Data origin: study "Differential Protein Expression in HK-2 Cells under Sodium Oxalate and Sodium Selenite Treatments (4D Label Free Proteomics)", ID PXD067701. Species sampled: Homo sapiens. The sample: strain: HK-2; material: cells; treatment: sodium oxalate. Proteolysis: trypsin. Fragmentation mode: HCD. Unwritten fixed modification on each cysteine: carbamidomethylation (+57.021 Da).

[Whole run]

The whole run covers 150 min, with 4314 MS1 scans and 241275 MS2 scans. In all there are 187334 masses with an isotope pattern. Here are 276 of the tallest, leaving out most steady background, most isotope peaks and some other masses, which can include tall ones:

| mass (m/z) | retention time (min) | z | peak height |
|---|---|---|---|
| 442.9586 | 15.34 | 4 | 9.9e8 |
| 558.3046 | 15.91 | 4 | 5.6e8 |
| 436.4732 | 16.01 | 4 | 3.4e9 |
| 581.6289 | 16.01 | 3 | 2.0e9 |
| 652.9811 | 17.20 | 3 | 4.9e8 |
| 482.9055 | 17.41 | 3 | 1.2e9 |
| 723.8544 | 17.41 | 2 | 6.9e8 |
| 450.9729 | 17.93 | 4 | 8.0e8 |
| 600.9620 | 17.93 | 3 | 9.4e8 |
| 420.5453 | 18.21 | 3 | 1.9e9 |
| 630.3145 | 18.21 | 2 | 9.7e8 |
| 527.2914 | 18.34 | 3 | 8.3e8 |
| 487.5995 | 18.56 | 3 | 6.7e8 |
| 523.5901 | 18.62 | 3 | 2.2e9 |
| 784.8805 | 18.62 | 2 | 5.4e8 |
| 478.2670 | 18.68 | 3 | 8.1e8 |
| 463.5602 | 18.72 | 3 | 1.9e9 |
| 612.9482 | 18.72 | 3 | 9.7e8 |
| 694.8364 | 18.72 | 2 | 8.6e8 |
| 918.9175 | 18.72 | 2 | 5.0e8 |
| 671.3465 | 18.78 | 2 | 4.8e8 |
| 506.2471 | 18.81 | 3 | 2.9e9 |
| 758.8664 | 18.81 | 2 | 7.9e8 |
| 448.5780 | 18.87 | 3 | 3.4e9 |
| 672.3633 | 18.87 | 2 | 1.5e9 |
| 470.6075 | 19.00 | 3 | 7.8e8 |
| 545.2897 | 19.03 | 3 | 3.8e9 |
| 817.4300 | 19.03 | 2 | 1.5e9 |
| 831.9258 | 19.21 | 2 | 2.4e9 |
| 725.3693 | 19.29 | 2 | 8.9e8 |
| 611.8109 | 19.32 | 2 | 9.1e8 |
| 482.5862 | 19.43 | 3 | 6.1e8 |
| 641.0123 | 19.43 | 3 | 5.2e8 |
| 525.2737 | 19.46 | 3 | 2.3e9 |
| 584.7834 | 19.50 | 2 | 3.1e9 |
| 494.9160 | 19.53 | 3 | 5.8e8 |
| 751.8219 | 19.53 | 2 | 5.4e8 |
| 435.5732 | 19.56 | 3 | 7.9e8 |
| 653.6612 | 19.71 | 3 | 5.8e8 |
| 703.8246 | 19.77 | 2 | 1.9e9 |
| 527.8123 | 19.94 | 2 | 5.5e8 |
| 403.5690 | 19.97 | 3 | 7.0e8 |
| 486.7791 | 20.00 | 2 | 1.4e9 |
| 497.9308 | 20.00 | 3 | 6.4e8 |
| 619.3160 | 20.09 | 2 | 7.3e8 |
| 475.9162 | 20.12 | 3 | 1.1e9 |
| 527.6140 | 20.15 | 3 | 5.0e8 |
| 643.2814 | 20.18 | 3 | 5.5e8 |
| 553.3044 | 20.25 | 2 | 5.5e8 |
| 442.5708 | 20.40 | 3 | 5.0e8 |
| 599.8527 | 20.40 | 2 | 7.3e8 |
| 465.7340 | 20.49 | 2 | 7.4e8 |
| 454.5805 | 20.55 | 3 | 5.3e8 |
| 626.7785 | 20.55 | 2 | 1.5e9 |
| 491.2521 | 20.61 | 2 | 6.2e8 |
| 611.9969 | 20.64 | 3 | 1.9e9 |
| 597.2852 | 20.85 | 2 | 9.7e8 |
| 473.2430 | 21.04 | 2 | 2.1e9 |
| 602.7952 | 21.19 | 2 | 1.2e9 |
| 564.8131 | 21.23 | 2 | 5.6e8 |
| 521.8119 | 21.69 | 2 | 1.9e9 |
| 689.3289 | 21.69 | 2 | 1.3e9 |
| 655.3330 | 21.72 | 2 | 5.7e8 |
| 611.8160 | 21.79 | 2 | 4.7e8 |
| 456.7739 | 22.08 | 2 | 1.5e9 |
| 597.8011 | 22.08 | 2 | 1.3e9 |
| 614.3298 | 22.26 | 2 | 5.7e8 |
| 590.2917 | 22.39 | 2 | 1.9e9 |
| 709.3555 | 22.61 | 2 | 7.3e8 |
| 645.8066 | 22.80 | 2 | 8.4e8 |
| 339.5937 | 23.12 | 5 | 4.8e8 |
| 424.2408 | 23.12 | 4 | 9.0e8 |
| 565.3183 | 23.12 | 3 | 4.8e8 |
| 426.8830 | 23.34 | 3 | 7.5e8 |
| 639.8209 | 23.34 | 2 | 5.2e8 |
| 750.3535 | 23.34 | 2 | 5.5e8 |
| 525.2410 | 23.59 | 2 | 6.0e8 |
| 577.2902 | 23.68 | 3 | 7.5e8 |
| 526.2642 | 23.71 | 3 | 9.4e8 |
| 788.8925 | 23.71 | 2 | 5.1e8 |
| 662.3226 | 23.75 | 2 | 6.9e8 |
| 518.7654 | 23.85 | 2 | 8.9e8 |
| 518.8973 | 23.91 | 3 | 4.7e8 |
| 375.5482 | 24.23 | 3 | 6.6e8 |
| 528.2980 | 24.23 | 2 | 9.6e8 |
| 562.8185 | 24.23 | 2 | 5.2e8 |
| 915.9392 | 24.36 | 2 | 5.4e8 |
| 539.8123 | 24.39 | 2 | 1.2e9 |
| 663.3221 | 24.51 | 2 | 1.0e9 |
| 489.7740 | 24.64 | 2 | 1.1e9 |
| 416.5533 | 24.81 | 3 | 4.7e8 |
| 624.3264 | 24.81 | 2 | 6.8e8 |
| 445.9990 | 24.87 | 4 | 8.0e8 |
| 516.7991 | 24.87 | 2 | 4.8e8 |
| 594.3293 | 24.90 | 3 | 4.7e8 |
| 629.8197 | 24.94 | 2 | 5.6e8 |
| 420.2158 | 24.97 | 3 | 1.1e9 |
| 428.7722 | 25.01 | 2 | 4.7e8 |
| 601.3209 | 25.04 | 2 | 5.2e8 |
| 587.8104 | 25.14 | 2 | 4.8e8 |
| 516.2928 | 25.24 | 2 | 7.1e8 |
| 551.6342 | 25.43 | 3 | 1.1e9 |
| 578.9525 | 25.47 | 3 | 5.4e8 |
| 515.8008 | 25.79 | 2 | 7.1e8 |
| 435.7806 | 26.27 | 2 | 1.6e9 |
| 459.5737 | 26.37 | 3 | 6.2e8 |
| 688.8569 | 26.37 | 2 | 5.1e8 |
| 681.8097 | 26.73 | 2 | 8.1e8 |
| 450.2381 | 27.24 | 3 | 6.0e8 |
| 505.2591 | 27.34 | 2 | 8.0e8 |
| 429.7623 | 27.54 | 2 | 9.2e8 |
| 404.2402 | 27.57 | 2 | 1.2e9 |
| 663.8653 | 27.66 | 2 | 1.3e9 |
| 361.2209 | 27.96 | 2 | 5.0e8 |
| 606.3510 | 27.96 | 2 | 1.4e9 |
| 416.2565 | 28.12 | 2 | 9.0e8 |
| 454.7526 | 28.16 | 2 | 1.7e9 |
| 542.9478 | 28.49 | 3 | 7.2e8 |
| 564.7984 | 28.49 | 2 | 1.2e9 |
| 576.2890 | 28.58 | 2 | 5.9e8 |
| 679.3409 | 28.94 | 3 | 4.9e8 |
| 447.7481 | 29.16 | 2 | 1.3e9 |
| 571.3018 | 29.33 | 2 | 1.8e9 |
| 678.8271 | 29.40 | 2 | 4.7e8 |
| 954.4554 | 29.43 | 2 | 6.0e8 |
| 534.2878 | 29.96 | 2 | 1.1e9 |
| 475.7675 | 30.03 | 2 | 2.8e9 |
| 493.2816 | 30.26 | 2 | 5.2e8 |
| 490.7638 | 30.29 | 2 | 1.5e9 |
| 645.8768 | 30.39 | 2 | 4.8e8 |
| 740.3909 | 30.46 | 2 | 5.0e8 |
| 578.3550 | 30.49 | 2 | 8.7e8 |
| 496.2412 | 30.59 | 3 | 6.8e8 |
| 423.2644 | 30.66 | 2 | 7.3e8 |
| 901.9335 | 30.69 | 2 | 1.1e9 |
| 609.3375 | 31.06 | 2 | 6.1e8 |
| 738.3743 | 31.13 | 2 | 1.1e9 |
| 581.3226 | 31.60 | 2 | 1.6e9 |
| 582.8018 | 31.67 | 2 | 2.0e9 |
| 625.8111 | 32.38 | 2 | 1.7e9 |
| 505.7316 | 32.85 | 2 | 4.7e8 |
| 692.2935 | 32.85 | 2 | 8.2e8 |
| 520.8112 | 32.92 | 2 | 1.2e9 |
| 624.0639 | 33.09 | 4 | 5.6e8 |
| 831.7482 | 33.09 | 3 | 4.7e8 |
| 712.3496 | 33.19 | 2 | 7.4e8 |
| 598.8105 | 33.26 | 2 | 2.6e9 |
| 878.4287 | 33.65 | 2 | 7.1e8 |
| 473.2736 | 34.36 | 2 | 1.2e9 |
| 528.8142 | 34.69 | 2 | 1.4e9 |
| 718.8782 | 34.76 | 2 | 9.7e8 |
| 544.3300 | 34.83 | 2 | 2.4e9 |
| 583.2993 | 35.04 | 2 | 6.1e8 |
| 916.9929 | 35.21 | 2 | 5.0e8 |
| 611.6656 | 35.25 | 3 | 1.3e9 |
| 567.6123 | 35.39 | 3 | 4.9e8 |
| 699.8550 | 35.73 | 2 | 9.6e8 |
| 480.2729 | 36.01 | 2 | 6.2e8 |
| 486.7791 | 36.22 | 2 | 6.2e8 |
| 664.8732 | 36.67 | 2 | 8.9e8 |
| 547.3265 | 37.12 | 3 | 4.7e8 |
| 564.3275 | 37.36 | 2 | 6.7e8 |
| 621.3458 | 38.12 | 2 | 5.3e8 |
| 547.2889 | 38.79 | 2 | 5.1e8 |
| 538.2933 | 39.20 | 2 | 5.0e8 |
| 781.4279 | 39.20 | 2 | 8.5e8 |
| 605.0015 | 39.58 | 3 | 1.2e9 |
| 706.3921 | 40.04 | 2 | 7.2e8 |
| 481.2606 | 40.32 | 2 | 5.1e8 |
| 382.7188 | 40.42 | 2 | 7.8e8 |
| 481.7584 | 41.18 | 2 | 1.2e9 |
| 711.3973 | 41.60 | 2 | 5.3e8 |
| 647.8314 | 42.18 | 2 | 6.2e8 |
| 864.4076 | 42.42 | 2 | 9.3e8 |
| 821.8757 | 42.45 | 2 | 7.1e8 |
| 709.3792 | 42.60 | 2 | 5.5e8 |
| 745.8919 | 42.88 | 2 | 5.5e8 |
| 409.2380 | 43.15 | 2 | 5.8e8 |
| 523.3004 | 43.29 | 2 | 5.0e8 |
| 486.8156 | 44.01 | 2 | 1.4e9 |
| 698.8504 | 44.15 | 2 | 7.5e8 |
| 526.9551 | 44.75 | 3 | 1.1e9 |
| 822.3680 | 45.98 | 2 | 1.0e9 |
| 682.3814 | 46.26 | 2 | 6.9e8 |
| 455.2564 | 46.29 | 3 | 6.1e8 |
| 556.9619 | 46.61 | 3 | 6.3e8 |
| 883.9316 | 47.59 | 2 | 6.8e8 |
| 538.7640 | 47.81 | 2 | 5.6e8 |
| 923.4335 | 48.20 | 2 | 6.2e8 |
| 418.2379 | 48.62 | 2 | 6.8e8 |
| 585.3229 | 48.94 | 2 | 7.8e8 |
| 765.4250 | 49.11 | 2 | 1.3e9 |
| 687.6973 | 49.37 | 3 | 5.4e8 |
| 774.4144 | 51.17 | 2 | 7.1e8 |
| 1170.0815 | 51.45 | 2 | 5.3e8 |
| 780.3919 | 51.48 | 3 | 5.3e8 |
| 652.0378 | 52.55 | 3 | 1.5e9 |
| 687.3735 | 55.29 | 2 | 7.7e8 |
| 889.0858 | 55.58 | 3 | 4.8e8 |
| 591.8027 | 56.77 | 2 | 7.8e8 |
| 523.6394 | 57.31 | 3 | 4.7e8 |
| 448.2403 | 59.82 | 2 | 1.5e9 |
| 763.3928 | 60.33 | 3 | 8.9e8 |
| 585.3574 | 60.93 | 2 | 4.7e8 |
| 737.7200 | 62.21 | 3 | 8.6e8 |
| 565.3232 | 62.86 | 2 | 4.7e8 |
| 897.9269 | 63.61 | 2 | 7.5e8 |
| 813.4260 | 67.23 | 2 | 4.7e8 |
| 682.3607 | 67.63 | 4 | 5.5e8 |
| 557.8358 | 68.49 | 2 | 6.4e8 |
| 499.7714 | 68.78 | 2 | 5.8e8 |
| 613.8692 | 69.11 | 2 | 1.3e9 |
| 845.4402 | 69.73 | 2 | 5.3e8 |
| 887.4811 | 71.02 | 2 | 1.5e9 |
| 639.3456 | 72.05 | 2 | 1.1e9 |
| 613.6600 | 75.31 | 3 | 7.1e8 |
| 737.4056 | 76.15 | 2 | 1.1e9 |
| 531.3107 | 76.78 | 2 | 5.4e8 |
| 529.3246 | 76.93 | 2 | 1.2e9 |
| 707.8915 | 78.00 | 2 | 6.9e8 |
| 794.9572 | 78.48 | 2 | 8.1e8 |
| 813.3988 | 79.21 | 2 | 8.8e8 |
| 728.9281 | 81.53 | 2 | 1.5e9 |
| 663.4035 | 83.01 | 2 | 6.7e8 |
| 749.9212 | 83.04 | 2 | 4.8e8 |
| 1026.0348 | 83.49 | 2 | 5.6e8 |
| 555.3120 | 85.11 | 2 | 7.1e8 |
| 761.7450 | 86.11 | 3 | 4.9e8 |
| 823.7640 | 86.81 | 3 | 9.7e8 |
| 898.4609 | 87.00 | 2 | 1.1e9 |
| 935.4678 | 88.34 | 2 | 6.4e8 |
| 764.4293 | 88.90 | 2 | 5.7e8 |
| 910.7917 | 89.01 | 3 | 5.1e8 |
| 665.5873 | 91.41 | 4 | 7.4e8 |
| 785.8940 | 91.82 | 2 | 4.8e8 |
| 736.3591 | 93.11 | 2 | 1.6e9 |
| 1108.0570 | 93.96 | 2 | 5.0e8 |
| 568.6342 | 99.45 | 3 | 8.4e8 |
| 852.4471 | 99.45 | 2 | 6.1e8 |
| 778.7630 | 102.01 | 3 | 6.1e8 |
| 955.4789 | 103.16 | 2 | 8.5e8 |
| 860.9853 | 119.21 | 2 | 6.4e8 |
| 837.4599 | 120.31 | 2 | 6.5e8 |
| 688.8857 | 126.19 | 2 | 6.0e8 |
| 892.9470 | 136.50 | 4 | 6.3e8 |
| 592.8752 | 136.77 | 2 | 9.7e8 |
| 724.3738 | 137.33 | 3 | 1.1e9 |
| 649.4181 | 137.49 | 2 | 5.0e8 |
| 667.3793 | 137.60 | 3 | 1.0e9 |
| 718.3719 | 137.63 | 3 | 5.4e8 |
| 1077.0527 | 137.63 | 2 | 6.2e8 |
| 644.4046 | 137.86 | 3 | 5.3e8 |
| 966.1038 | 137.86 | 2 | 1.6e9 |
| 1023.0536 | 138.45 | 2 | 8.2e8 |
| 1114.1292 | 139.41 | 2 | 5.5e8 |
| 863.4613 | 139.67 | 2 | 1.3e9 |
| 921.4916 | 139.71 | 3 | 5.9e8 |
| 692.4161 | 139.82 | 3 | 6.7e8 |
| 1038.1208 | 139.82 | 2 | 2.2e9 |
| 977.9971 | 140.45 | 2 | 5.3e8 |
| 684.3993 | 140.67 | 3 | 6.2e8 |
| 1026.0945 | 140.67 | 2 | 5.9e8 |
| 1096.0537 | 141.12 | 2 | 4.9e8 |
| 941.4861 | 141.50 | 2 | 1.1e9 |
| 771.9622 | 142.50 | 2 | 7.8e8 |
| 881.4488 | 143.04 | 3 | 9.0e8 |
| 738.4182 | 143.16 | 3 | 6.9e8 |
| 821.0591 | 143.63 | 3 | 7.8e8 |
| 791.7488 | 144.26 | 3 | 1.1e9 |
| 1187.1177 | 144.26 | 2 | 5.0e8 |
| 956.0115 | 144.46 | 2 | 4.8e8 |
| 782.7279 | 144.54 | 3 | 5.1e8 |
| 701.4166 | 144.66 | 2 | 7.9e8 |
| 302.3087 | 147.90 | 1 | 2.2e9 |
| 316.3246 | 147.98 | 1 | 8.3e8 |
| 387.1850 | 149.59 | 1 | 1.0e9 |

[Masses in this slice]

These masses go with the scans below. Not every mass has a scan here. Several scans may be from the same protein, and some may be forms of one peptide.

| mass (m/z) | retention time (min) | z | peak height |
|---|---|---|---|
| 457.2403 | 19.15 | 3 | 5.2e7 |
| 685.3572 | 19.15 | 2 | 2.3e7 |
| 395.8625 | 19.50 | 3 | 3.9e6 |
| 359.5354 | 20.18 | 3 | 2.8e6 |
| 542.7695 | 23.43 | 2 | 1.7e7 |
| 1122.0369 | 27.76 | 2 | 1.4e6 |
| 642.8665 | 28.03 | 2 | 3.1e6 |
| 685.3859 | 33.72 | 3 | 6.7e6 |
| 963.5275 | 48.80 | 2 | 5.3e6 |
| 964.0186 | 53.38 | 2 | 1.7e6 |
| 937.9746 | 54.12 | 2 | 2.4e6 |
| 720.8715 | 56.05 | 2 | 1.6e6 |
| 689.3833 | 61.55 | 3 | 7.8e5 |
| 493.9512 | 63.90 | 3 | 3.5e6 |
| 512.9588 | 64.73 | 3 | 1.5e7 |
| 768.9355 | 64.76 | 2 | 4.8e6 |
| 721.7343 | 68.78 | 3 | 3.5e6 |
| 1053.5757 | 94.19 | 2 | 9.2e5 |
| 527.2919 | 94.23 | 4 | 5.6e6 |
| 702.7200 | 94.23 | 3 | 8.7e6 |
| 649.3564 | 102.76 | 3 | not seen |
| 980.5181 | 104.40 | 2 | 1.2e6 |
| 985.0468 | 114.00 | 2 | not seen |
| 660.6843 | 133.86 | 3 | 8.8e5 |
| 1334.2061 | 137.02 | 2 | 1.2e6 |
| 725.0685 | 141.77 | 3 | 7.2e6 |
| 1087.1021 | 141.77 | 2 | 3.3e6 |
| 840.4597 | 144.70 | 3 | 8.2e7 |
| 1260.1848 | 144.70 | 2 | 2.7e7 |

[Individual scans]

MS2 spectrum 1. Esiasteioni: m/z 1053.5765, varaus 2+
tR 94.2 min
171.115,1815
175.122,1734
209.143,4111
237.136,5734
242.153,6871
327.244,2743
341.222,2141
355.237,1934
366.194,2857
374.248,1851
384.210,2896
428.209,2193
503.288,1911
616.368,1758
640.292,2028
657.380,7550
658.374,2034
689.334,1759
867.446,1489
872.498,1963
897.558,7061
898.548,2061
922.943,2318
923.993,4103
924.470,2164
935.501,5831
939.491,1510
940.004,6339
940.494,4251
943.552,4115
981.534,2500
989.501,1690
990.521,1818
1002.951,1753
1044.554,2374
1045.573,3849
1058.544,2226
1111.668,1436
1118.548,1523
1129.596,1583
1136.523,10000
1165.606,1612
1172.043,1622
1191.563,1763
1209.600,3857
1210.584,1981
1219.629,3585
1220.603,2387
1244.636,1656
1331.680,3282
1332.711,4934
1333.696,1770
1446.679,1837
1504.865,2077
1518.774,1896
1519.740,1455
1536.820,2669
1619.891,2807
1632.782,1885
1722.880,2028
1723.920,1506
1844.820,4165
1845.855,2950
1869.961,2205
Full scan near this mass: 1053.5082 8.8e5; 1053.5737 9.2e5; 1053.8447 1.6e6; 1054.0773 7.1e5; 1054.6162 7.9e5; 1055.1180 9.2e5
What each peak is:
  209.14 a2
  237.14 b2
  366.19 b3-H2O
  384.21 b3
  503.29 y4
  616.37 y5
  689.33 b13^2
  897.56 y8
  935.50 y17^2
  1044.55 precursor-H2O^2
  1111.67 y10
  1191.56 b11-H2O
  1209.60 b11
  1536.82 y15
  1869.96 y17
Best candidate: HVFWGSGSHTLPALLENLK 0.90
Source protein: Transferrin receptor protein 1 (TFRC, P02786)

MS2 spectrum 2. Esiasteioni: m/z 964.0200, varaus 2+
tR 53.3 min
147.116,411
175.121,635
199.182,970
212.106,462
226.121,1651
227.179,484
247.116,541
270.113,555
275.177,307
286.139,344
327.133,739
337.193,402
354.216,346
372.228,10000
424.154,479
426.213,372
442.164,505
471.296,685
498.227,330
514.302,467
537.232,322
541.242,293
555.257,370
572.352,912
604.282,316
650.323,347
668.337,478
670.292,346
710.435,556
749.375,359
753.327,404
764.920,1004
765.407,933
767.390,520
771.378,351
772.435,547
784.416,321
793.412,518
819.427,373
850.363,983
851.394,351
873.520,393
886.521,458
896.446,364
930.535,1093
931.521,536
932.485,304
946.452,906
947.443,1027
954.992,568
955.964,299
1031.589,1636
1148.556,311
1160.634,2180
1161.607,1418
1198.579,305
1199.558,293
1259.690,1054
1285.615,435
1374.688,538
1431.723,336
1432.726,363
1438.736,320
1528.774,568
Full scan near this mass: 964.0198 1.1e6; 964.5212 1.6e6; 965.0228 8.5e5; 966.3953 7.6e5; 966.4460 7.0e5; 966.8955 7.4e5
What each peak is:
  147.12 y1
  199.18 a2
  212.11 int. GPG
  226.12 int. PQ
  227.18 b2
  270.11 int. N(deam)GP
  275.18 y2
  327.13 int. N(deam)GPG
  354.22 y3-H2O
  372.23 y3
  471.30 y4
  498.23 int. PGDVE
  572.35 y5
  650.32 b7-H2O
  668.34 b7
  749.38 b8-H2O
  767.39 b8
  784.42 y16-H2O^2
  793.41 y16^2
  873.52 y8
  896.45 b9
  930.54 y9
  954.99 precursor-H2O^2
  1031.59 y10
  1160.63 y11
  1259.69 y12
  1374.69 y13
  1431.72 y14
  1432.73 y14 iso1
  1438.74 b15-H2O
  1528.77 y15
Best candidate: LLN(deam)GPGDVETGTSITVPQK 0.70 / something else 0.30
Source protein: Putative divalent cation/proton antiporter TMEM165 (TMEM165, Q9HC07), if the peptide is right

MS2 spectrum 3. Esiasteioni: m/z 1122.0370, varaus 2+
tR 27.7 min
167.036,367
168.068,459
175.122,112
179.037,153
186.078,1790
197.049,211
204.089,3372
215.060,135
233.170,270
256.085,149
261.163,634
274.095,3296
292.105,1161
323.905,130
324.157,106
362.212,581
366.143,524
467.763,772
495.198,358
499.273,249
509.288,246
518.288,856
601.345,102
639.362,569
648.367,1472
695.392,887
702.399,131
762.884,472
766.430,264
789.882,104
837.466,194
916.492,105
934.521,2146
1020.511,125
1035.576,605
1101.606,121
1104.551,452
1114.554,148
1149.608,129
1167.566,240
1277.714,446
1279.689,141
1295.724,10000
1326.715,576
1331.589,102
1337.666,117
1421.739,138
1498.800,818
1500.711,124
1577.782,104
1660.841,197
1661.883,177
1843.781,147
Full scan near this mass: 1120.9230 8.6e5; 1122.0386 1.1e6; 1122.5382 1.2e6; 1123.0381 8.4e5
What each peak is:
  168.07 HexNAc-2H2O
  186.08 HexNAc-H2O
  204.09 HexNAc
  261.16 b2
  274.10 NeuAc-H2O
  292.11 NeuAc
  362.21 b3
  366.14 HexHexNAc
  467.76 b9^2
  509.29 b10-H2O^2
  518.29 b10^2
  601.35 b6
  648.37 Y0^2
  695.39 y6
  766.43 y7
  837.47 y8
  934.52 b9
  1035.58 b10
  1149.61 b11
  1295.72 Y0
  1498.80 Y1
Best candidate: IFTPAAPVHTNK plus O-linked sugar of composition HexNAc1Hex1NeuAc2 (+947.323 Da), site not determined 0.90
Source protein: Putative divalent cation/proton antiporter TMEM165 (TMEM165, Q9HC07)

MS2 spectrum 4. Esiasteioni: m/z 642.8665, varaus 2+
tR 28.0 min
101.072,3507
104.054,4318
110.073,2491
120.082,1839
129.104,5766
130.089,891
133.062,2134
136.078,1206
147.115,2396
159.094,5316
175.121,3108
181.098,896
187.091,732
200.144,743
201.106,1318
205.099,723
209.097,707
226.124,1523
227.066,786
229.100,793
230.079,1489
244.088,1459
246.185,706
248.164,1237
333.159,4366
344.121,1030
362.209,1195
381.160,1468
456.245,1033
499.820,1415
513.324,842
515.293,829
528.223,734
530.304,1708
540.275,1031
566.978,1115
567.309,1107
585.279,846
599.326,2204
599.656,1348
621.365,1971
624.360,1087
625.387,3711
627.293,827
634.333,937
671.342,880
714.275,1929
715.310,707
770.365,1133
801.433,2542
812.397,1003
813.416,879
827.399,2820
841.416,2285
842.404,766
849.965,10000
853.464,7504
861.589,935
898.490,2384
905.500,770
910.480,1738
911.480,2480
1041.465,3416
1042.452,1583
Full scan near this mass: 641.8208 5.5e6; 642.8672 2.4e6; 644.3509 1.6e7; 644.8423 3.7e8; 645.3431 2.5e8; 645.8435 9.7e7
What each peak is:
  101.07 Imm-Q
  110.07 Imm-H
  120.08 Imm-F
  129.10 y1-H2O
  130.09 y1-NH3
  147.12 y1
  227.07 b2-NH3
  246.19 y2
  381.16 b3
  456.25 b7^2
  528.22 b4
  627.29 b5
  911.48 b7
Best candidate: DQHFVK(carb)IQVK 0.40 / something else 0.60
Source protein: Transferrin receptor protein 1 (TFRC, P02786), if the peptide is right

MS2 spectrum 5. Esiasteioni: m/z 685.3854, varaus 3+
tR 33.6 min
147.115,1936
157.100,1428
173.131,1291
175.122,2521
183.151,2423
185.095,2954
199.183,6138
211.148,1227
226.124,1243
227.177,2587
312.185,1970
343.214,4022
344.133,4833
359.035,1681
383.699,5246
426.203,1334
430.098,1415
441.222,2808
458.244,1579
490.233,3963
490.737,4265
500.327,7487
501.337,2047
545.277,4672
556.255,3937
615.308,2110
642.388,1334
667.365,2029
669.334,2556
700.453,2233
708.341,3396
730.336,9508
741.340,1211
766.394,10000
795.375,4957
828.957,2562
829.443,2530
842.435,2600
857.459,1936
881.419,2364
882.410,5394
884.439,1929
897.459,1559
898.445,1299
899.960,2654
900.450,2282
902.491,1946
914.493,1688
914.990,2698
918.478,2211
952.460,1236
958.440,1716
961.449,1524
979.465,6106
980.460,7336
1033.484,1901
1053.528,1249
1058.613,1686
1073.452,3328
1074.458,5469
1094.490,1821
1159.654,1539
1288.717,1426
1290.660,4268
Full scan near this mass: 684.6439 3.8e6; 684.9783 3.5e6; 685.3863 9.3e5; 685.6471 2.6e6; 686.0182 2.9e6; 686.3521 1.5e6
What each peak is:
  147.12 y1
  199.18 a2
  227.18 b2
  500.33 y4
  700.45 y6
  766.39 b8
  828.96 y16^2
  857.46 y17^2
  914.49 y18^2
  914.99 y18^2 iso1
  979.47 b10-NH3
  980.46 b10-NH3 iso1
  1053.53 b11
  1058.61 y10
  1159.65 y11
  1288.72 y12
Best candidate: LLNGPGDVETGTSITVPQKK 0.90
Source protein: Putative divalent cation/proton antiporter TMEM165 (TMEM165, Q9HC07)

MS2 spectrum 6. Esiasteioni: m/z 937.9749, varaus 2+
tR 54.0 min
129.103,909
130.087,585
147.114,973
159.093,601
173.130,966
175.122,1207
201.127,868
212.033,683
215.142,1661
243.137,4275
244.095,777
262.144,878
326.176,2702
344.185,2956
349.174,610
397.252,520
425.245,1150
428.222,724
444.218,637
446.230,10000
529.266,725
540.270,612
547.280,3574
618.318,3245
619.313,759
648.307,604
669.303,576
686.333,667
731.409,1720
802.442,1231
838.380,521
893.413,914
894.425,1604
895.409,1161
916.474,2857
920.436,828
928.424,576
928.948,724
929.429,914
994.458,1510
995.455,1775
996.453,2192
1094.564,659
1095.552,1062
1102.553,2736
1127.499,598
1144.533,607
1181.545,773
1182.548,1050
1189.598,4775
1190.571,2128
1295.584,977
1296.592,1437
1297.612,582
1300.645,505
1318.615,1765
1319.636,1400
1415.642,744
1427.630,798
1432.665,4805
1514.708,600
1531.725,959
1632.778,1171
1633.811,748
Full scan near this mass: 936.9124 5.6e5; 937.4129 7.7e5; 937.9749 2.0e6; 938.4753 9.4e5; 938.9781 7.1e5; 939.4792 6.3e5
What each peak is:
  129.10 y1-H2O
  130.09 y1-NH3
  147.11 y1
  159.09 Imm-W
  173.13 int. TV-CO
  201.13 int. TV
  215.14 a2
  243.14 b2
  244.10 int. NE
  262.14 y2
  326.18 b3-H2O
  344.19 b3
  349.17 y3
  425.25 b4-H2O
  428.22 y4-H2O
  446.23 y4
  529.27 y5-H2O
  540.27 b5-NH3
  547.28 y5
  618.32 y6
  669.30 b6-NH3
  686.33 b6
  731.41 y7
  802.44 y8
  916.47 y9
  928.95 precursor-H2O^2
  929.43 precursor-NH3^2
  1102.55 y10
  1127.50 b10-NH3
  1144.53 b10
  1189.60 y11
  1300.65 y12-H2O
  1318.62 y12
  1415.64 y13-NH3
  1432.67 y13
  1514.71 y14-NH3
  1531.73 y14
  1632.78 y15
Best candidate: IETVNESWNALATPSDK 0.99
Source protein: Cytoplasmic aconitate hydratase (ACO1, P21399)

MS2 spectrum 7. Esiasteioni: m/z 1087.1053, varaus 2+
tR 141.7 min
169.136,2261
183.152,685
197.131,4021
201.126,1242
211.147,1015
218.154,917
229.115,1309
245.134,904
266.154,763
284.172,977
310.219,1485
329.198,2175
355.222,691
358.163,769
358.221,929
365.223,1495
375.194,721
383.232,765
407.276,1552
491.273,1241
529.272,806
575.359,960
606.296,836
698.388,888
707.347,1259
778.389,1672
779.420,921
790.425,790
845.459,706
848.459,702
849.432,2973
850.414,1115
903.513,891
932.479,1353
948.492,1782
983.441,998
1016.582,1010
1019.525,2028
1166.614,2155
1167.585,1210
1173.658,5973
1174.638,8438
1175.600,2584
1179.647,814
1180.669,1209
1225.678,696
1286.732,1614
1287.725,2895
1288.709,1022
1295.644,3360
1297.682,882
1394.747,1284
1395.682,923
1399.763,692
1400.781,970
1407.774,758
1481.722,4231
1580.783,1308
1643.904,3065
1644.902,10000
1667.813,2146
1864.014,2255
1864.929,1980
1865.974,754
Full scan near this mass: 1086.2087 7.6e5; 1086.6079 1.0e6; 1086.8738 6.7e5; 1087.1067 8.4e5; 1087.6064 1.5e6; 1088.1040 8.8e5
What each peak is:
  169.14 a2
  197.13 b2
  201.13 y2-NH3
  218.15 y2
  310.22 b3
  383.23 int. PVSV
  407.28 b4
  491.27 y4
  575.36 b6-H2O
  606.30 y5
  707.35 y6
  778.39 y7
  849.43 y8
  932.48 y18^2
  948.49 y9
  1019.53 y10
  1166.61 y11
  1225.68 b12
  1295.64 y12
  1481.72 y14
  1580.78 y15
  1667.81 y16
Best candidate: VPLPVSVSVEFAVAATDCIAK 0.90
Source protein: Alpha-2-HS-glycoprotein (AHSG, P12763, Bos taurus), a common contaminant

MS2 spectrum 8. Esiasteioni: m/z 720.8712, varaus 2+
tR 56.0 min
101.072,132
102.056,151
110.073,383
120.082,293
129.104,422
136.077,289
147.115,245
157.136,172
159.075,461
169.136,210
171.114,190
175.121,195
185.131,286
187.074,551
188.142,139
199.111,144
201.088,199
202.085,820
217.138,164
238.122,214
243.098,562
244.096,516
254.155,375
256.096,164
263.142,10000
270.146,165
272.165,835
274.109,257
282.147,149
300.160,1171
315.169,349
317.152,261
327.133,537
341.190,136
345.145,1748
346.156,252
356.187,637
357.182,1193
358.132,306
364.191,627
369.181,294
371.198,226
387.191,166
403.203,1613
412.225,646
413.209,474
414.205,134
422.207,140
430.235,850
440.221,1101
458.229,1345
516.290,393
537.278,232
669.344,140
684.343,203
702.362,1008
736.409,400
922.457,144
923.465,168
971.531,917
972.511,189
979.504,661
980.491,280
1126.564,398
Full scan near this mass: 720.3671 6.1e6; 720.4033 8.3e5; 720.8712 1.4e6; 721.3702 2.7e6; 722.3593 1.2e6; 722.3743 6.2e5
What each peak is:
  102.06 Imm-E
  120.08 Imm-F
  136.08 Imm-Y
  175.12 y1
  202.09 b2
  315.17 b3
  422.21 y3-NH3
  736.41 y6
  979.50 y9
  1126.56 y10
Best candidate: SNLFGGEPLSYTR 0.75 / something else 0.25
Source protein: Transferrin receptor protein 1 (TFRC, P02786), if the peptide is right

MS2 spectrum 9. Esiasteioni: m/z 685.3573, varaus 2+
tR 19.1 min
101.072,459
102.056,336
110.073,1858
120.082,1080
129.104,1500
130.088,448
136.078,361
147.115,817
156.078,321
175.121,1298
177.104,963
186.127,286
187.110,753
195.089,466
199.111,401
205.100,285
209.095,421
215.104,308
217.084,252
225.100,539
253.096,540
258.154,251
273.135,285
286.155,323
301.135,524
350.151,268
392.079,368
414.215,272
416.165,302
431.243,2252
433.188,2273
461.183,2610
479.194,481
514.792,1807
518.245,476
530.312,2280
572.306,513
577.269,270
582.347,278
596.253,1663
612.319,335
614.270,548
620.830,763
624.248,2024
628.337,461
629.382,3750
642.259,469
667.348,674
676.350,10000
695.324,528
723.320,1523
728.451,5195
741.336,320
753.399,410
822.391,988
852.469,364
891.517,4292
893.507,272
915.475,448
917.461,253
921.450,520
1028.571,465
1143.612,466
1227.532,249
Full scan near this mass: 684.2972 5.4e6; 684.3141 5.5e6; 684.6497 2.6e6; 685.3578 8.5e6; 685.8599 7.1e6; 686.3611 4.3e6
What each peak is:
  101.07 Imm-Q
  102.06 a1
  110.07 Imm-H
  136.08 Imm-Y
  175.12 y1
  199.11 a2
  209.10 b2-H2O
  225.10 int. DH-CO
  253.10 int. DH
  286.16 y2-NH3
  301.14 int. HY
  350.15 int. PDH
  414.22 y4-NH3
  416.17 int. DHY
  431.24 y4
  461.18 b4-H2O
  479.19 b4
  514.79 y9^2
  530.31 y5
  572.31 y10^2
  612.32 y11-NH3^2
  614.27 a5
  620.83 y11^2
  624.25 b5-H2O
  629.38 y6
  642.26 b5
  676.35 precursor-H2O^2
  723.32 b6-H2O
  728.45 y7
  741.34 b6
  822.39 b7-H2O
  891.52 y8
  1028.57 y9
  1143.61 y10
Best candidate: EPDHYVVVGAQR 0.99
Source protein: Transferrin receptor protein 1 (TFRC, P02786)

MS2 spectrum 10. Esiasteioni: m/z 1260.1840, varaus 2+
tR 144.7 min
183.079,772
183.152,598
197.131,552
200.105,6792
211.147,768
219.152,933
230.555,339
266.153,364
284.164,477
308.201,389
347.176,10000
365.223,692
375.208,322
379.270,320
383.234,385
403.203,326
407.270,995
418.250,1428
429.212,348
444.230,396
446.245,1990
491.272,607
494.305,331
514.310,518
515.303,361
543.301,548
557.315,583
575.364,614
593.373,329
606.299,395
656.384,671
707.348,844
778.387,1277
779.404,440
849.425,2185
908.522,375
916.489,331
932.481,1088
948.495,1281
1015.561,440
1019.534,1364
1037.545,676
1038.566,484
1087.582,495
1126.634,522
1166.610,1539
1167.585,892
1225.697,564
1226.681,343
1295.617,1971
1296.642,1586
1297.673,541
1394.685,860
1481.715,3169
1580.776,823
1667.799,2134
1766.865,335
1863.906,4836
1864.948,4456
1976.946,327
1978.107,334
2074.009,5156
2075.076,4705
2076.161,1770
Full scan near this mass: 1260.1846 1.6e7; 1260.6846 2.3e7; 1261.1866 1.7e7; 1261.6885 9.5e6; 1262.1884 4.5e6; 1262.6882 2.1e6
Against scan 7, the neutral mass is about 346.16 Da heavier. The peaks in common include that scan's y5, y6, y7, y8, y9, y10, y11 and y18^2. Moved by the same mass: that scan's b2 to 543.30 (b5 here), b3 to 656.38 (b6 here).
What each peak is:
  183.08 b2-NH3
  183.15 int. PL-CO
  197.13 int. VP
  200.11 b2
  211.15 int. PL
  266.15 int. PVS-H2O
  284.16 int. PVS
  308.20 int. PLP
  347.18 b3
  375.21 int. QFV
  383.23 int. PVSV
  407.27 int. VPLP
  418.25 a4
  429.21 b4-NH3
  446.25 b4
  491.27 y4
  494.31 int. PLPVS
  515.30 a5
  543.30 b5
  593.37 int. PLPVSV
  606.30 y5
  656.38 b6
  707.35 y6
  778.39 y7
  849.43 y8
  932.48 y18^2
  948.50 y9
  1019.53 y10
  1037.55 y20^2
  1166.61 y11
Best candidate: AQFVPLPVSVSVEFAVAATDCIAK 0.99
Source protein: Alpha-2-HS-glycoprotein (AHSG, P12763, Bos taurus), a common contaminant

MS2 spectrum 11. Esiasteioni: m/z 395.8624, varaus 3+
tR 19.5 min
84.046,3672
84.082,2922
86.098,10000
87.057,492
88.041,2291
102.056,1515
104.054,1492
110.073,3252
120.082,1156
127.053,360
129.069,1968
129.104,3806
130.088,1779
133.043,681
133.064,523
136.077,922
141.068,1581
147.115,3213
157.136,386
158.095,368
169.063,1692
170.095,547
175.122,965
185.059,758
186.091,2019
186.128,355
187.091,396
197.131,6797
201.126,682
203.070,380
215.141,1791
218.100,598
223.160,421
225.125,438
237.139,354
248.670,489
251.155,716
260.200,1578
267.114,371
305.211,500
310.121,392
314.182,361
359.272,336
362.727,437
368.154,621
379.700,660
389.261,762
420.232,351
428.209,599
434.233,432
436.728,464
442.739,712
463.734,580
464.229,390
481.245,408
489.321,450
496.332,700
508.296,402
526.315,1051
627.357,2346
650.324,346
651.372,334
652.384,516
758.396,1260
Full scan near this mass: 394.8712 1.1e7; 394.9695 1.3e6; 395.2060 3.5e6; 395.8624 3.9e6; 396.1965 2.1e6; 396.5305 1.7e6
What each peak is:
  84.05 Imm-E-H2O
  84.08 Imm-K-NH3
  86.10 Imm-L/I
  88.04 Imm-D
  102.06 a1
  110.07 Imm-H
  129.10 y1-H2O
  130.09 y1-NH3
  133.04 Imm-C(cam)
  147.12 y1
  169.06 b2-H2O
  248.67 y4^2
  260.20 y2
  305.21 y5^2
  359.27 y3
  362.73 y6^2
  434.23 y7-NH3^2
  442.74 y7^2
  496.33 y4
Best candidate: EGDCDIHVLK 0.99
Source protein: Alpha-2-HS-glycoprotein (AHSG, P12763, Bos taurus), a common contaminant

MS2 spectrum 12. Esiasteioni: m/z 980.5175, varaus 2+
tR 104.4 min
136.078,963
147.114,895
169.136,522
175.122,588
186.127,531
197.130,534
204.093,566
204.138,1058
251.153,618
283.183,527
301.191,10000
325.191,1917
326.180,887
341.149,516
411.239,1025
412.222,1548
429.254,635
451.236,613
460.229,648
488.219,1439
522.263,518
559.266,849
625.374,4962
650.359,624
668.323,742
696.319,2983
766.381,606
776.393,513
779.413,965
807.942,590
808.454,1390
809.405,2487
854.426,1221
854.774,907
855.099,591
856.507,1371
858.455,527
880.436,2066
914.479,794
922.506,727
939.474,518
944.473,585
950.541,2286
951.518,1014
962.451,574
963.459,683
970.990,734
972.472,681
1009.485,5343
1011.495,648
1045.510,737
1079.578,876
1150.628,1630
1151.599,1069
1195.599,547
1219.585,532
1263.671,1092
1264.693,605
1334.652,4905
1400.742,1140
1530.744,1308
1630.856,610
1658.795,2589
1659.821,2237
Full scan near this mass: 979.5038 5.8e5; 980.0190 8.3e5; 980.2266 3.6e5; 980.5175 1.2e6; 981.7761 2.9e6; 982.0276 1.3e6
What each peak is:
  147.11 y1
  186.13 y2-H2O
  204.14 y2
  301.19 y3
  325.19 int. PVQ
  411.24 y4-H2O
  412.22 y4-NH3
  429.25 y4
  451.24 int. HLAE
  625.37 y6
  650.36 int. PLDPVQ
  668.32 b12^2
  766.38 b14^2
  858.46 y16^2
  950.54 y9
  1079.58 y10
  1150.63 y11
  1263.67 y12
  1400.74 y13
  1659.82 b15
Best candidate: (carb)-SNPFAHLAEPLDPVQPGK 0.85 / something else 0.15
Source protein: Cytoplasmic aconitate hydratase (ACO1, P21399)

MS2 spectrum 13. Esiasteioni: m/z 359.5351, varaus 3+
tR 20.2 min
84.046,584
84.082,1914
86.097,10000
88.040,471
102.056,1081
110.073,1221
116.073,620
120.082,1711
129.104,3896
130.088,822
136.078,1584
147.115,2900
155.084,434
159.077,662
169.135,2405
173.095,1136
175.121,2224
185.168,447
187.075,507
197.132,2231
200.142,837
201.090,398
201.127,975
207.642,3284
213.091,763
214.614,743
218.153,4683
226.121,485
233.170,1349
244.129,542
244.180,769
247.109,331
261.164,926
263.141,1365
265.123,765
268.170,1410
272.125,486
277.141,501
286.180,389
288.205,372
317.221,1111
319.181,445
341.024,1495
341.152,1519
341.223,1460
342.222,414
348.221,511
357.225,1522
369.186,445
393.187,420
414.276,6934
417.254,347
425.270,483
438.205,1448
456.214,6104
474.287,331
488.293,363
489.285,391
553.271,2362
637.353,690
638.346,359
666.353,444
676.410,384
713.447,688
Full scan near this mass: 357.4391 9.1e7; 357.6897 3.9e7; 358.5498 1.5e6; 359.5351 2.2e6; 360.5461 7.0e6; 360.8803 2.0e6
What each peak is:
  84.05 Imm-E-H2O
  84.08 Imm-K-NH3
  102.06 Imm-E
  120.08 Imm-F
  129.10 y1-H2O
  130.09 y1-NH3
  136.08 Imm-Y
  147.12 y1
  173.10 a2
  201.09 b2
  341.22 y3
  357.23 y6^2
  713.45 y6
Best candidate: AEYPFKPPK 0.40 / something else 0.60
Source protein: Ubiquitin-conjugating enzyme E2 L3 (UBE2L3, P68036), if the peptide is right

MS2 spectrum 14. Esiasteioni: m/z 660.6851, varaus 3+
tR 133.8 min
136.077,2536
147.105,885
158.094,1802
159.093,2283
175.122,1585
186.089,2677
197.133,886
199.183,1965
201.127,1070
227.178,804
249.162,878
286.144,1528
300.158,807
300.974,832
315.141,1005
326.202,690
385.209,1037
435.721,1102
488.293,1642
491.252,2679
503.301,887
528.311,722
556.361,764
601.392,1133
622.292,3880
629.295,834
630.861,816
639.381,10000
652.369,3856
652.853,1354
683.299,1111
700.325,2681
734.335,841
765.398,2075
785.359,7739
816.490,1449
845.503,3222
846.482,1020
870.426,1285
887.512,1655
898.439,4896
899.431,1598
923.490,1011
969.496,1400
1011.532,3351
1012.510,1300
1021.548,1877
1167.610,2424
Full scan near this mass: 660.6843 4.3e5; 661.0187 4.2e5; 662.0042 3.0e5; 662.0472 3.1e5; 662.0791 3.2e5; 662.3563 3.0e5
What each peak is:
  136.08 Imm-Y
  158.09 a2
  186.09 b2
  199.18 int. LI-CO
  201.13 int. SL
  227.18 int. LI
  491.25 y4
  622.29 y5
  629.30 b6
  683.30 b7-NH3
  700.33 b7
  785.36 y6
  870.43 b9
  898.44 y7
  969.50 b10
  1011.53 y8
  1167.61 y10
Best candidate: NAESLNAIGVLIYMDQTK 0.99
Source protein: Transferrin receptor protein 1 (TFRC, P02786)

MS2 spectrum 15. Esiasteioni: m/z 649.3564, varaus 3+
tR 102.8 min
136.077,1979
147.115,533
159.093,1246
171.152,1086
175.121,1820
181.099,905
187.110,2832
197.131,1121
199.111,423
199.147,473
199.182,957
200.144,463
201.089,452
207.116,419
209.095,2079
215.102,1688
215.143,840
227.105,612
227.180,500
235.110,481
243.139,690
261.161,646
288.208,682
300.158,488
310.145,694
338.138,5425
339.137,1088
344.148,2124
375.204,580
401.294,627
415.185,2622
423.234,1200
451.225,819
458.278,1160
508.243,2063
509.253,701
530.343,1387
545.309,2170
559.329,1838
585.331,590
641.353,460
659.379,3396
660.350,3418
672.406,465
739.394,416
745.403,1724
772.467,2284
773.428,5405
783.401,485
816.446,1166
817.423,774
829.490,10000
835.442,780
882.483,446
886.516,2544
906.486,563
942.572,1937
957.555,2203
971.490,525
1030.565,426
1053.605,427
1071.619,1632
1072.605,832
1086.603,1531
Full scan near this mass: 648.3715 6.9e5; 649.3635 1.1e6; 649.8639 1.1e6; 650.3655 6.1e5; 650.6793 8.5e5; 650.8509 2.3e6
What each peak is:
  159.09 Imm-W
  171.15 a2
  175.12 y1
  199.15 b2
  458.28 y4
  559.33 y5
  745.40 y6
  816.45 y7
Best candidate: VVDTSIDSVTLAWTPVSR 0.90
Source protein: Collagen alpha-1(VII) chain (COL7A1, Q02388)

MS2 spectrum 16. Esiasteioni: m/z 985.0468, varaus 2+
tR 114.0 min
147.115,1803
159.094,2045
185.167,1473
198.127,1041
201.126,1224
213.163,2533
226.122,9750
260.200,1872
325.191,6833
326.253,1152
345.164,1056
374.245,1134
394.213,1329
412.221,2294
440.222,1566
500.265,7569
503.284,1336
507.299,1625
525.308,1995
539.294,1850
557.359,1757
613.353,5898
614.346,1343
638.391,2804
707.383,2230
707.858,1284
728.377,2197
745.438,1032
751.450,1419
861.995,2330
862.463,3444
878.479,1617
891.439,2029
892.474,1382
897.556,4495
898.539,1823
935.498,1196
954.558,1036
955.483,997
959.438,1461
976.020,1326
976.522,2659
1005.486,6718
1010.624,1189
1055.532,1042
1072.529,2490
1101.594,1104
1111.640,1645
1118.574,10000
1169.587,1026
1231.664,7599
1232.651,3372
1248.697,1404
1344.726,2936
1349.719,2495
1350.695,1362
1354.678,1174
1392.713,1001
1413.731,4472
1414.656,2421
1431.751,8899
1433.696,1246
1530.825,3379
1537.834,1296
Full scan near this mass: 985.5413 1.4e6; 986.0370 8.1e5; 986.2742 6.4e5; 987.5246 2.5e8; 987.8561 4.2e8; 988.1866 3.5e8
Relative to scan 1, this peptide measures about 137.06 Da lighter. Recurring here: that scan's y4, y8 and y17^2. Moved by the same mass: scan 1's b11 to 1072.53 (b10 here).
What each peak is:
  147.12 y1
  159.09 Imm-W
  260.20 y2
  374.25 y3
  503.28 y4
  897.56 y8
  935.50 y17^2
  959.44 b9
  976.02 precursor-H2O^2
  976.52 precursor-NH3^2
  1010.62 y9
  1072.53 b10
  1169.59 b11
Best candidate: VFWGSGSHTLPALLENLK 0.80 / something else 0.20
Source protein: Transferrin receptor protein 1 (TFRC, P02786), if the peptide is right

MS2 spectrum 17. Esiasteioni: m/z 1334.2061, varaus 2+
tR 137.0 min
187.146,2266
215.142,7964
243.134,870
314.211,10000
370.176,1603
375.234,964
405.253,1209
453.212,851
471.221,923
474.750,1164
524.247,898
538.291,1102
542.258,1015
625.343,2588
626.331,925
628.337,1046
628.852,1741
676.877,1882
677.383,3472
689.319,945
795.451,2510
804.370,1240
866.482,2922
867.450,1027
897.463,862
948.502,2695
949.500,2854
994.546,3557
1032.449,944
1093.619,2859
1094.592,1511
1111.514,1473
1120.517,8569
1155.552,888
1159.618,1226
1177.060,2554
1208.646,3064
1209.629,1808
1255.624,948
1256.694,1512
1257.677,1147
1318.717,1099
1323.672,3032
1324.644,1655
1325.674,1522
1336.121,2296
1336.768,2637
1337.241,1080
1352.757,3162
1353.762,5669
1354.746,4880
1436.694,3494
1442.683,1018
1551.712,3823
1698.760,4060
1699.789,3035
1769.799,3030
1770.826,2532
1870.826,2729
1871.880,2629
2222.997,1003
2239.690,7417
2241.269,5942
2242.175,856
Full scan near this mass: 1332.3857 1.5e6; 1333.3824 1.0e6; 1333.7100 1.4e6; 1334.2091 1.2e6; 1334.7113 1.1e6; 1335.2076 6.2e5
What each peak is:
  187.15 a2
  215.14 b2
  314.21 b3
  370.18 int. PGSQ
  375.23 y3
  625.34 y5
  795.45 y7
  866.48 y8
  994.55 y9
  1093.62 y10
  1208.65 y11
  1323.67 y12
Best candidate: TLVLPGSQTAFDLDDVQAGLSYTVR as its M+1 isotope 0.90
Source protein: Collagen alpha-1(VII) chain (COL7A1, Q02388)

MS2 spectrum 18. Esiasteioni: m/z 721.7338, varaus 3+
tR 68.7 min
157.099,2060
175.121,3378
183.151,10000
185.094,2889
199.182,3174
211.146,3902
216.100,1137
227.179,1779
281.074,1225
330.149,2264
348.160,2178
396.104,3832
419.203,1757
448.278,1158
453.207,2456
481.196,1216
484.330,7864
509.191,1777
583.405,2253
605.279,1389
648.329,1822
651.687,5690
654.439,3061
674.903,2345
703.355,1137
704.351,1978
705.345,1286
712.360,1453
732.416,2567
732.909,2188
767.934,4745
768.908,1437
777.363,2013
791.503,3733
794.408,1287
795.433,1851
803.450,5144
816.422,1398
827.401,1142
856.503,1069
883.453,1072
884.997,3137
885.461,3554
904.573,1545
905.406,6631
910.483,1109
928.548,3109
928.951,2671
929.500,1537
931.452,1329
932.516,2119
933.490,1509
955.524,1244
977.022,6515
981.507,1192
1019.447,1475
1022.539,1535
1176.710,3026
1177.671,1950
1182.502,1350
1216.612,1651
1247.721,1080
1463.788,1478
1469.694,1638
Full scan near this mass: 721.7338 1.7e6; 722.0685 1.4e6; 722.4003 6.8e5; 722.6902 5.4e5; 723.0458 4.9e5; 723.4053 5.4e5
What each peak is:
  175.12 y1
  183.15 a2
  211.15 b2
  216.10 int. AGS
  330.15 int. PSY-H2O
  348.16 int. PSY
  484.33 y4
  583.41 y5
  651.69 y19^3
  654.44 y6
  674.90 y13^2
  732.42 y14^2
  767.93 y15^2
  791.50 y7
  803.45 y16^2
  885.00 y17^2
  904.57 y8
  929.50 b19-H2O^2
  977.02 y19^2
  1176.71 y11
  1247.72 y12
  1463.79 y14
Best candidate: PLPSYAADTAGSQLHAVPVLR 0.99
Source protein: Collagen alpha-1(VII) chain (COL7A1, Q02388)

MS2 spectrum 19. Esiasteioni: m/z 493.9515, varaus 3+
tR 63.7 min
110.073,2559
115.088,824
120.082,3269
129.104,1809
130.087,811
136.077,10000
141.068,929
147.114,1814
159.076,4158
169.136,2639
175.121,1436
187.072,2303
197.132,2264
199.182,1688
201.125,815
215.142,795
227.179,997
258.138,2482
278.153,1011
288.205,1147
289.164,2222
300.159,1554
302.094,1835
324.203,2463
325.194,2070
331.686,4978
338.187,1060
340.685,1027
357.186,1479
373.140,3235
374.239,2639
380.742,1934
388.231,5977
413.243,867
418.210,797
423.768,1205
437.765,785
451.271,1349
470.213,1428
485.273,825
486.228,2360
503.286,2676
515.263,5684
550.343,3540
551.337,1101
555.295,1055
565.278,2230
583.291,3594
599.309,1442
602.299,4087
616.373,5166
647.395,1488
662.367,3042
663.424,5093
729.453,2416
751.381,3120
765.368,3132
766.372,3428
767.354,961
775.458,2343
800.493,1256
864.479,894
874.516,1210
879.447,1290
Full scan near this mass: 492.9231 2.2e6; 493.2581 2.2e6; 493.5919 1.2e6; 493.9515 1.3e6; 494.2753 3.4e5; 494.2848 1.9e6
Against scan 1, this peptide measures about 626.31 Da lighter. The peaks in common include scan 1's y4 and y5. Shifted by that mass: scan 1's b11 to 583.29 (b6 here).
What each peak is:
  110.07 Imm-H
  129.10 y1-H2O
  130.09 y1-NH3
  147.11 y1
  374.24 y3
  485.27 y4-H2O
  503.29 y4
  555.30 a6
  565.28 b6-H2O
  583.29 b6
  616.37 y5
  729.45 y6
  751.38 b8
  800.49 y7
Best candidate: SGSHTLPALLENLK 0.99
Source protein: Transferrin receptor protein 1 (TFRC, P02786)

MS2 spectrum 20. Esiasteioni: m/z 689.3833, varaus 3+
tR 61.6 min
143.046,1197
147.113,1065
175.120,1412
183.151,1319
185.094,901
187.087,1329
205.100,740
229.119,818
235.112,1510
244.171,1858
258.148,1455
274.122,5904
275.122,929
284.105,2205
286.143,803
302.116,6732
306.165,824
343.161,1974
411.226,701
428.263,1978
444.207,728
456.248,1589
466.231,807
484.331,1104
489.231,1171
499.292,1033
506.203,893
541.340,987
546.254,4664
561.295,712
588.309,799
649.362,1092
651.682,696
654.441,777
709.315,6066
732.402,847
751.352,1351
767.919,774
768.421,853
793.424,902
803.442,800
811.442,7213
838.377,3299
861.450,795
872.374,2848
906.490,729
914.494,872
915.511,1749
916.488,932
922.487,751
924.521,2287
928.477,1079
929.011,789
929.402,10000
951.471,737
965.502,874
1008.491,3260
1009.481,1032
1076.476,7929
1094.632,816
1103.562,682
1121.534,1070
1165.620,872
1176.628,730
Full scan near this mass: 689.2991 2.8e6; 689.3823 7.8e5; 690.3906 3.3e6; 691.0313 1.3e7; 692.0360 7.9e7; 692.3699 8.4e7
Against scan 18, the neutral mass is about 97.05 Da lighter. The peaks in common include scan 18's y1, y4, y6, y14^2, y15^2, y16^2 and y19^3. Shifted by that mass, divided by the ion's charge: scan 18's y19^2 to 928.48 (y18^2 here).
What each peak is:
  175.12 y1
  183.15 a2
  484.33 y4
  651.68 y19^3
  654.44 y6
  732.40 y14^2
  767.92 y15^2
  768.42 y15^2 iso1
  803.44 y16^2
  928.48 y18^2
Best candidate: LPSYAADTAGSQLHAVPVLR 0.75 / something else 0.25
Source protein: Collagen alpha-1(VII) chain (COL7A1, Q02388), if the peptide is right

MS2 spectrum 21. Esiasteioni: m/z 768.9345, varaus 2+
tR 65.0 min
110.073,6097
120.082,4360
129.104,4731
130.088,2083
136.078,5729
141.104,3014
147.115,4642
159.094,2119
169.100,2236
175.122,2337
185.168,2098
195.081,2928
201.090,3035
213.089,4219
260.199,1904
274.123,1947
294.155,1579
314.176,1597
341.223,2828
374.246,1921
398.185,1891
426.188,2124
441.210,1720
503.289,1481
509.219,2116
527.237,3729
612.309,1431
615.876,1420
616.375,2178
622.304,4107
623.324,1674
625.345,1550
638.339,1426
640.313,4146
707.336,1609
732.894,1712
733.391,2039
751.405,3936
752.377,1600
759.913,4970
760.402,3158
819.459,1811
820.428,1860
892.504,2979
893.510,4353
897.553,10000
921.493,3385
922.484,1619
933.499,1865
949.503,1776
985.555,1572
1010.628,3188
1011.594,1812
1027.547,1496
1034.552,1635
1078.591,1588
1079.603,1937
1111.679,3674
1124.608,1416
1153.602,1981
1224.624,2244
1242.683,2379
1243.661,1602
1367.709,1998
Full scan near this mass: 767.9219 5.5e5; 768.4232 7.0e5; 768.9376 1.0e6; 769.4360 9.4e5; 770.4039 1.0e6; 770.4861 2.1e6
Compared with scan 19, this peptide measures about 57.02 Da heavier. The peaks in common include that scan's y1, y3, y4 and y5. Shifted by that mass: scan 19's b6 to 640.31 (b7 here).
What each peak is:
  110.07 Imm-H
  129.10 y1-H2O
  130.09 y1-NH3
  147.12 y1
  260.20 y2
  374.25 y3
  503.29 y4
  509.22 b6-H2O
  527.24 b6
  615.88 y11-H2O^2
  616.38 y5
  622.30 b7-H2O
  640.31 b7
  759.91 precursor-H2O^2
  897.55 y8
  921.49 b10
  1010.63 y9
  1111.68 y10
Best candidate: GSGSHTLPALLENLK 0.99
Source protein: Transferrin receptor protein 1 (TFRC, P02786)

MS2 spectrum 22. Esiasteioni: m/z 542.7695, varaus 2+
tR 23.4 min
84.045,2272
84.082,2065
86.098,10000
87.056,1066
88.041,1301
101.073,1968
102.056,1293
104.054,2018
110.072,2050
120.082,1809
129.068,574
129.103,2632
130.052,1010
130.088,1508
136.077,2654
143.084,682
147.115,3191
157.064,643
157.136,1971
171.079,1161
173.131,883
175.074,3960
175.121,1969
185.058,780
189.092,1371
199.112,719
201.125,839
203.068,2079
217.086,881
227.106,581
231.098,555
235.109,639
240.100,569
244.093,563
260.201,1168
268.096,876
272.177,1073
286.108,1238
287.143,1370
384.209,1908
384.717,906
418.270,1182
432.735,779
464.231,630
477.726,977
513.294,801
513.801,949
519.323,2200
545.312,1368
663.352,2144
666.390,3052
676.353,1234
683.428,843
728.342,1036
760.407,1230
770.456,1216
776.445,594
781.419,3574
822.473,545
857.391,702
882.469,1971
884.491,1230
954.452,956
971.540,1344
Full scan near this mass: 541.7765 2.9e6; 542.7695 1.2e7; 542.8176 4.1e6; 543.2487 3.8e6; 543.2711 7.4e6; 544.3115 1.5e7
What each peak is:
  84.08 Imm-K-NH3
  86.10 Imm-L/I
  88.04 a1
  120.08 Imm-F
  129.10 y1-H2O
  130.09 y1-NH3
  147.12 y1
  175.07 a2
  185.06 b2-H2O
  203.07 b2
  217.09 int. TD
  260.20 y2
  286.11 b3-H2O
  418.27 y4
  432.74 y8-H2O^2
  519.32 y5
  666.39 y6
  781.42 y7
  882.47 y8
Best candidate: DSTDFTGTIK 0.99
Source protein: Transferrin receptor protein 1 (TFRC, P02786)

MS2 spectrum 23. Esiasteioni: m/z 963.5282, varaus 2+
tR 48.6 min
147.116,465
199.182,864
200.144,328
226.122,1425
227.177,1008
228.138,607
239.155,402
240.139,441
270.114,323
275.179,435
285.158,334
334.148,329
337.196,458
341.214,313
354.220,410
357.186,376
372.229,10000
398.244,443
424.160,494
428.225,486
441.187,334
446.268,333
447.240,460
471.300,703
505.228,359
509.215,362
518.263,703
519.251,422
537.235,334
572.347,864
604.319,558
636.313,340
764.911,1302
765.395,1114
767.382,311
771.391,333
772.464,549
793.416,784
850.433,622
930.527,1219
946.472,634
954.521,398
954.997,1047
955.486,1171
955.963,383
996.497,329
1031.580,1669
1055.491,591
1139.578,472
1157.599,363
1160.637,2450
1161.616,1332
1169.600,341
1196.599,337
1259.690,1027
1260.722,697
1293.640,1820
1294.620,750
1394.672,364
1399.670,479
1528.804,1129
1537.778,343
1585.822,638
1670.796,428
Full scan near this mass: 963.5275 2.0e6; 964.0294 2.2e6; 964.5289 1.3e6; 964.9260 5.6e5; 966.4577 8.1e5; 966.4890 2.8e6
Compared with scan 5, this peptide measures about 128.09 Da lighter. The peaks in common include that scan's b2 and y1. Shifted by that mass: that scan's y4 to 372.23 (y3 here), y6 to 572.35 (y5 here), y10 to 930.53 (y9 here), y11 to 1031.58 (y10 here), y12 to 1160.64 (y11 here).
What each peak is:
  147.12 y1
  199.18 a2
  226.12 int. PQ
  227.18 b2
  228.14 int. LN
  275.18 y2
  285.16 int. LNG
  341.21 b3
  372.23 y3
  398.24 b4
  471.30 y4
  572.35 y5
  764.91 y15^2
  772.46 y7
  793.42 y16^2
  850.43 y17^2
  930.53 y9
  954.52 precursor-H2O^2
  955.00 precursor-NH3^2
  996.50 b10
  1031.58 y10
  1160.64 y11
  1259.69 y12
  1528.80 y15
  1537.78 b16-NH3
  1585.82 y16
Best candidate: LLNGPGDVETGTSITVPQK 0.99
Source protein: Putative divalent cation/proton antiporter TMEM165 (TMEM165, Q9HC07)

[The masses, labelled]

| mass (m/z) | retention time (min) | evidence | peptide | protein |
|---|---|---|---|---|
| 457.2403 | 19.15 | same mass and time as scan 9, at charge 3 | EPDHYVVVGAQR | TFRC |
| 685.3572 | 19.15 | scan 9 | EPDHYVVVGAQR | TFRC |
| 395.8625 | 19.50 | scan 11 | EGDCDIHVLK | AHSG of Bos taurus, a contaminant |
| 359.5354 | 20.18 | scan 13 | AEYPFKPPK (only a guess) | UBE2L3, if the peptide is right |
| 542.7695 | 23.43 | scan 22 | DSTDFTGTIK | TFRC |
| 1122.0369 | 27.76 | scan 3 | IFTPAAPVHTNK with O-linked sugar of composition HexNAc1Hex1NeuAc2 (+947.323 Da); the site is not settled | TMEM165 |
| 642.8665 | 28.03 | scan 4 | DQHFVK(carb)IQVK (only a guess) | TFRC, if the peptide is right |
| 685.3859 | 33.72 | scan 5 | LLNGPGDVETGTSITVPQKK | TMEM165 |
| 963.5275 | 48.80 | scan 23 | LLNGPGDVETGTSITVPQK | TMEM165 |
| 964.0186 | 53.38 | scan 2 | LLN(deam)GPGDVETGTSITVPQK (uncertain) | TMEM165, if the peptide is right |
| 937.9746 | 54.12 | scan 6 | IETVNESWNALATPSDK | ACO1 |
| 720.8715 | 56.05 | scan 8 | SNLFGGEPLSYTR (uncertain) | TFRC, if the peptide is right |
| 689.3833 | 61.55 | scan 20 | LPSYAADTAGSQLHAVPVLR (uncertain) | COL7A1, if the peptide is right |
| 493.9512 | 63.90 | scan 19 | SGSHTLPALLENLK | TFRC |
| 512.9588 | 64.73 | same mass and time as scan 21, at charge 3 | GSGSHTLPALLENLK | TFRC |
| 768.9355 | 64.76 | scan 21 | GSGSHTLPALLENLK | TFRC |
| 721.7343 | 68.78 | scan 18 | PLPSYAADTAGSQLHAVPVLR | COL7A1 |
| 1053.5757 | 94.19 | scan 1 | HVFWGSGSHTLPALLENLK | TFRC |
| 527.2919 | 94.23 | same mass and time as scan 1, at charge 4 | HVFWGSGSHTLPALLENLK | TFRC |
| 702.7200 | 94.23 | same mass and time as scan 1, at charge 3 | HVFWGSGSHTLPALLENLK | TFRC |
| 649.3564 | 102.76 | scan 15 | VVDTSIDSVTLAWTPVSR | COL7A1 |
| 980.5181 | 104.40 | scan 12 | (carb)-SNPFAHLAEPLDPVQPGK | ACO1 |
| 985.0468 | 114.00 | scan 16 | VFWGSGSHTLPALLENLK (uncertain) | TFRC, if the peptide is right |
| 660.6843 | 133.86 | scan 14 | NAESLNAIGVLIYMDQTK | TFRC |
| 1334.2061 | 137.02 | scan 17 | TLVLPGSQTAFDLDDVQAGLSYTVR as its M+1 isotope | COL7A1 |
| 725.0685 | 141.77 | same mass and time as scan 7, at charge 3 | VPLPVSVSVEFAVAATDCIAK | AHSG of Bos taurus, a contaminant |
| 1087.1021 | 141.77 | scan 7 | VPLPVSVSVEFAVAATDCIAK | AHSG of Bos taurus, a contaminant |
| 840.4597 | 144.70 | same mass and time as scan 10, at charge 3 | AQFVPLPVSVSVEFAVAATDCIAK | AHSG of Bos taurus, a contaminant |
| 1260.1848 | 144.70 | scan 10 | AQFVPLPVSVSVEFAVAATDCIAK | AHSG of Bos taurus, a contaminant |

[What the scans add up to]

- Scans 1, 9, 14, 19, 21 and 22: 6 peptides of Transferrin receptor protein 1 (TFRC, P02786). These scans cover residues 136-145, 270-287, 398-409 and 699-717 of its 760 residues. Scans 4, 8 and 16 may belong here too.
- Scans 3, 5 and 23: 3 peptides of Putative divalent cation/proton antiporter TMEM165 (TMEM165, Q9HC07). These scans cover residues 71-82 and 209-228 of its 324 residues. Scan 2 may belong here too.
- Scans 6 and 12: 2 peptides of Cytoplasmic aconitate hydratase (ACO1, P21399). These scans cover residues 2-19 and 616-632 of its 889 residues.
- Scans 7, 10 and 11: 3 peptides of Alpha-2-HS-glycoprotein (AHSG, P12763, Bos taurus), a common contaminant. These scans cover residues 111-120 and 188-211 of its 359 residues.
- Scans 15, 17 and 18: 3 peptides of Collagen alpha-1(VII) chain (COL7A1, Q02388). These scans cover residues 550-574, 964-981 and 2815-2835 of its 2944 residues. Scan 20 may belong here too.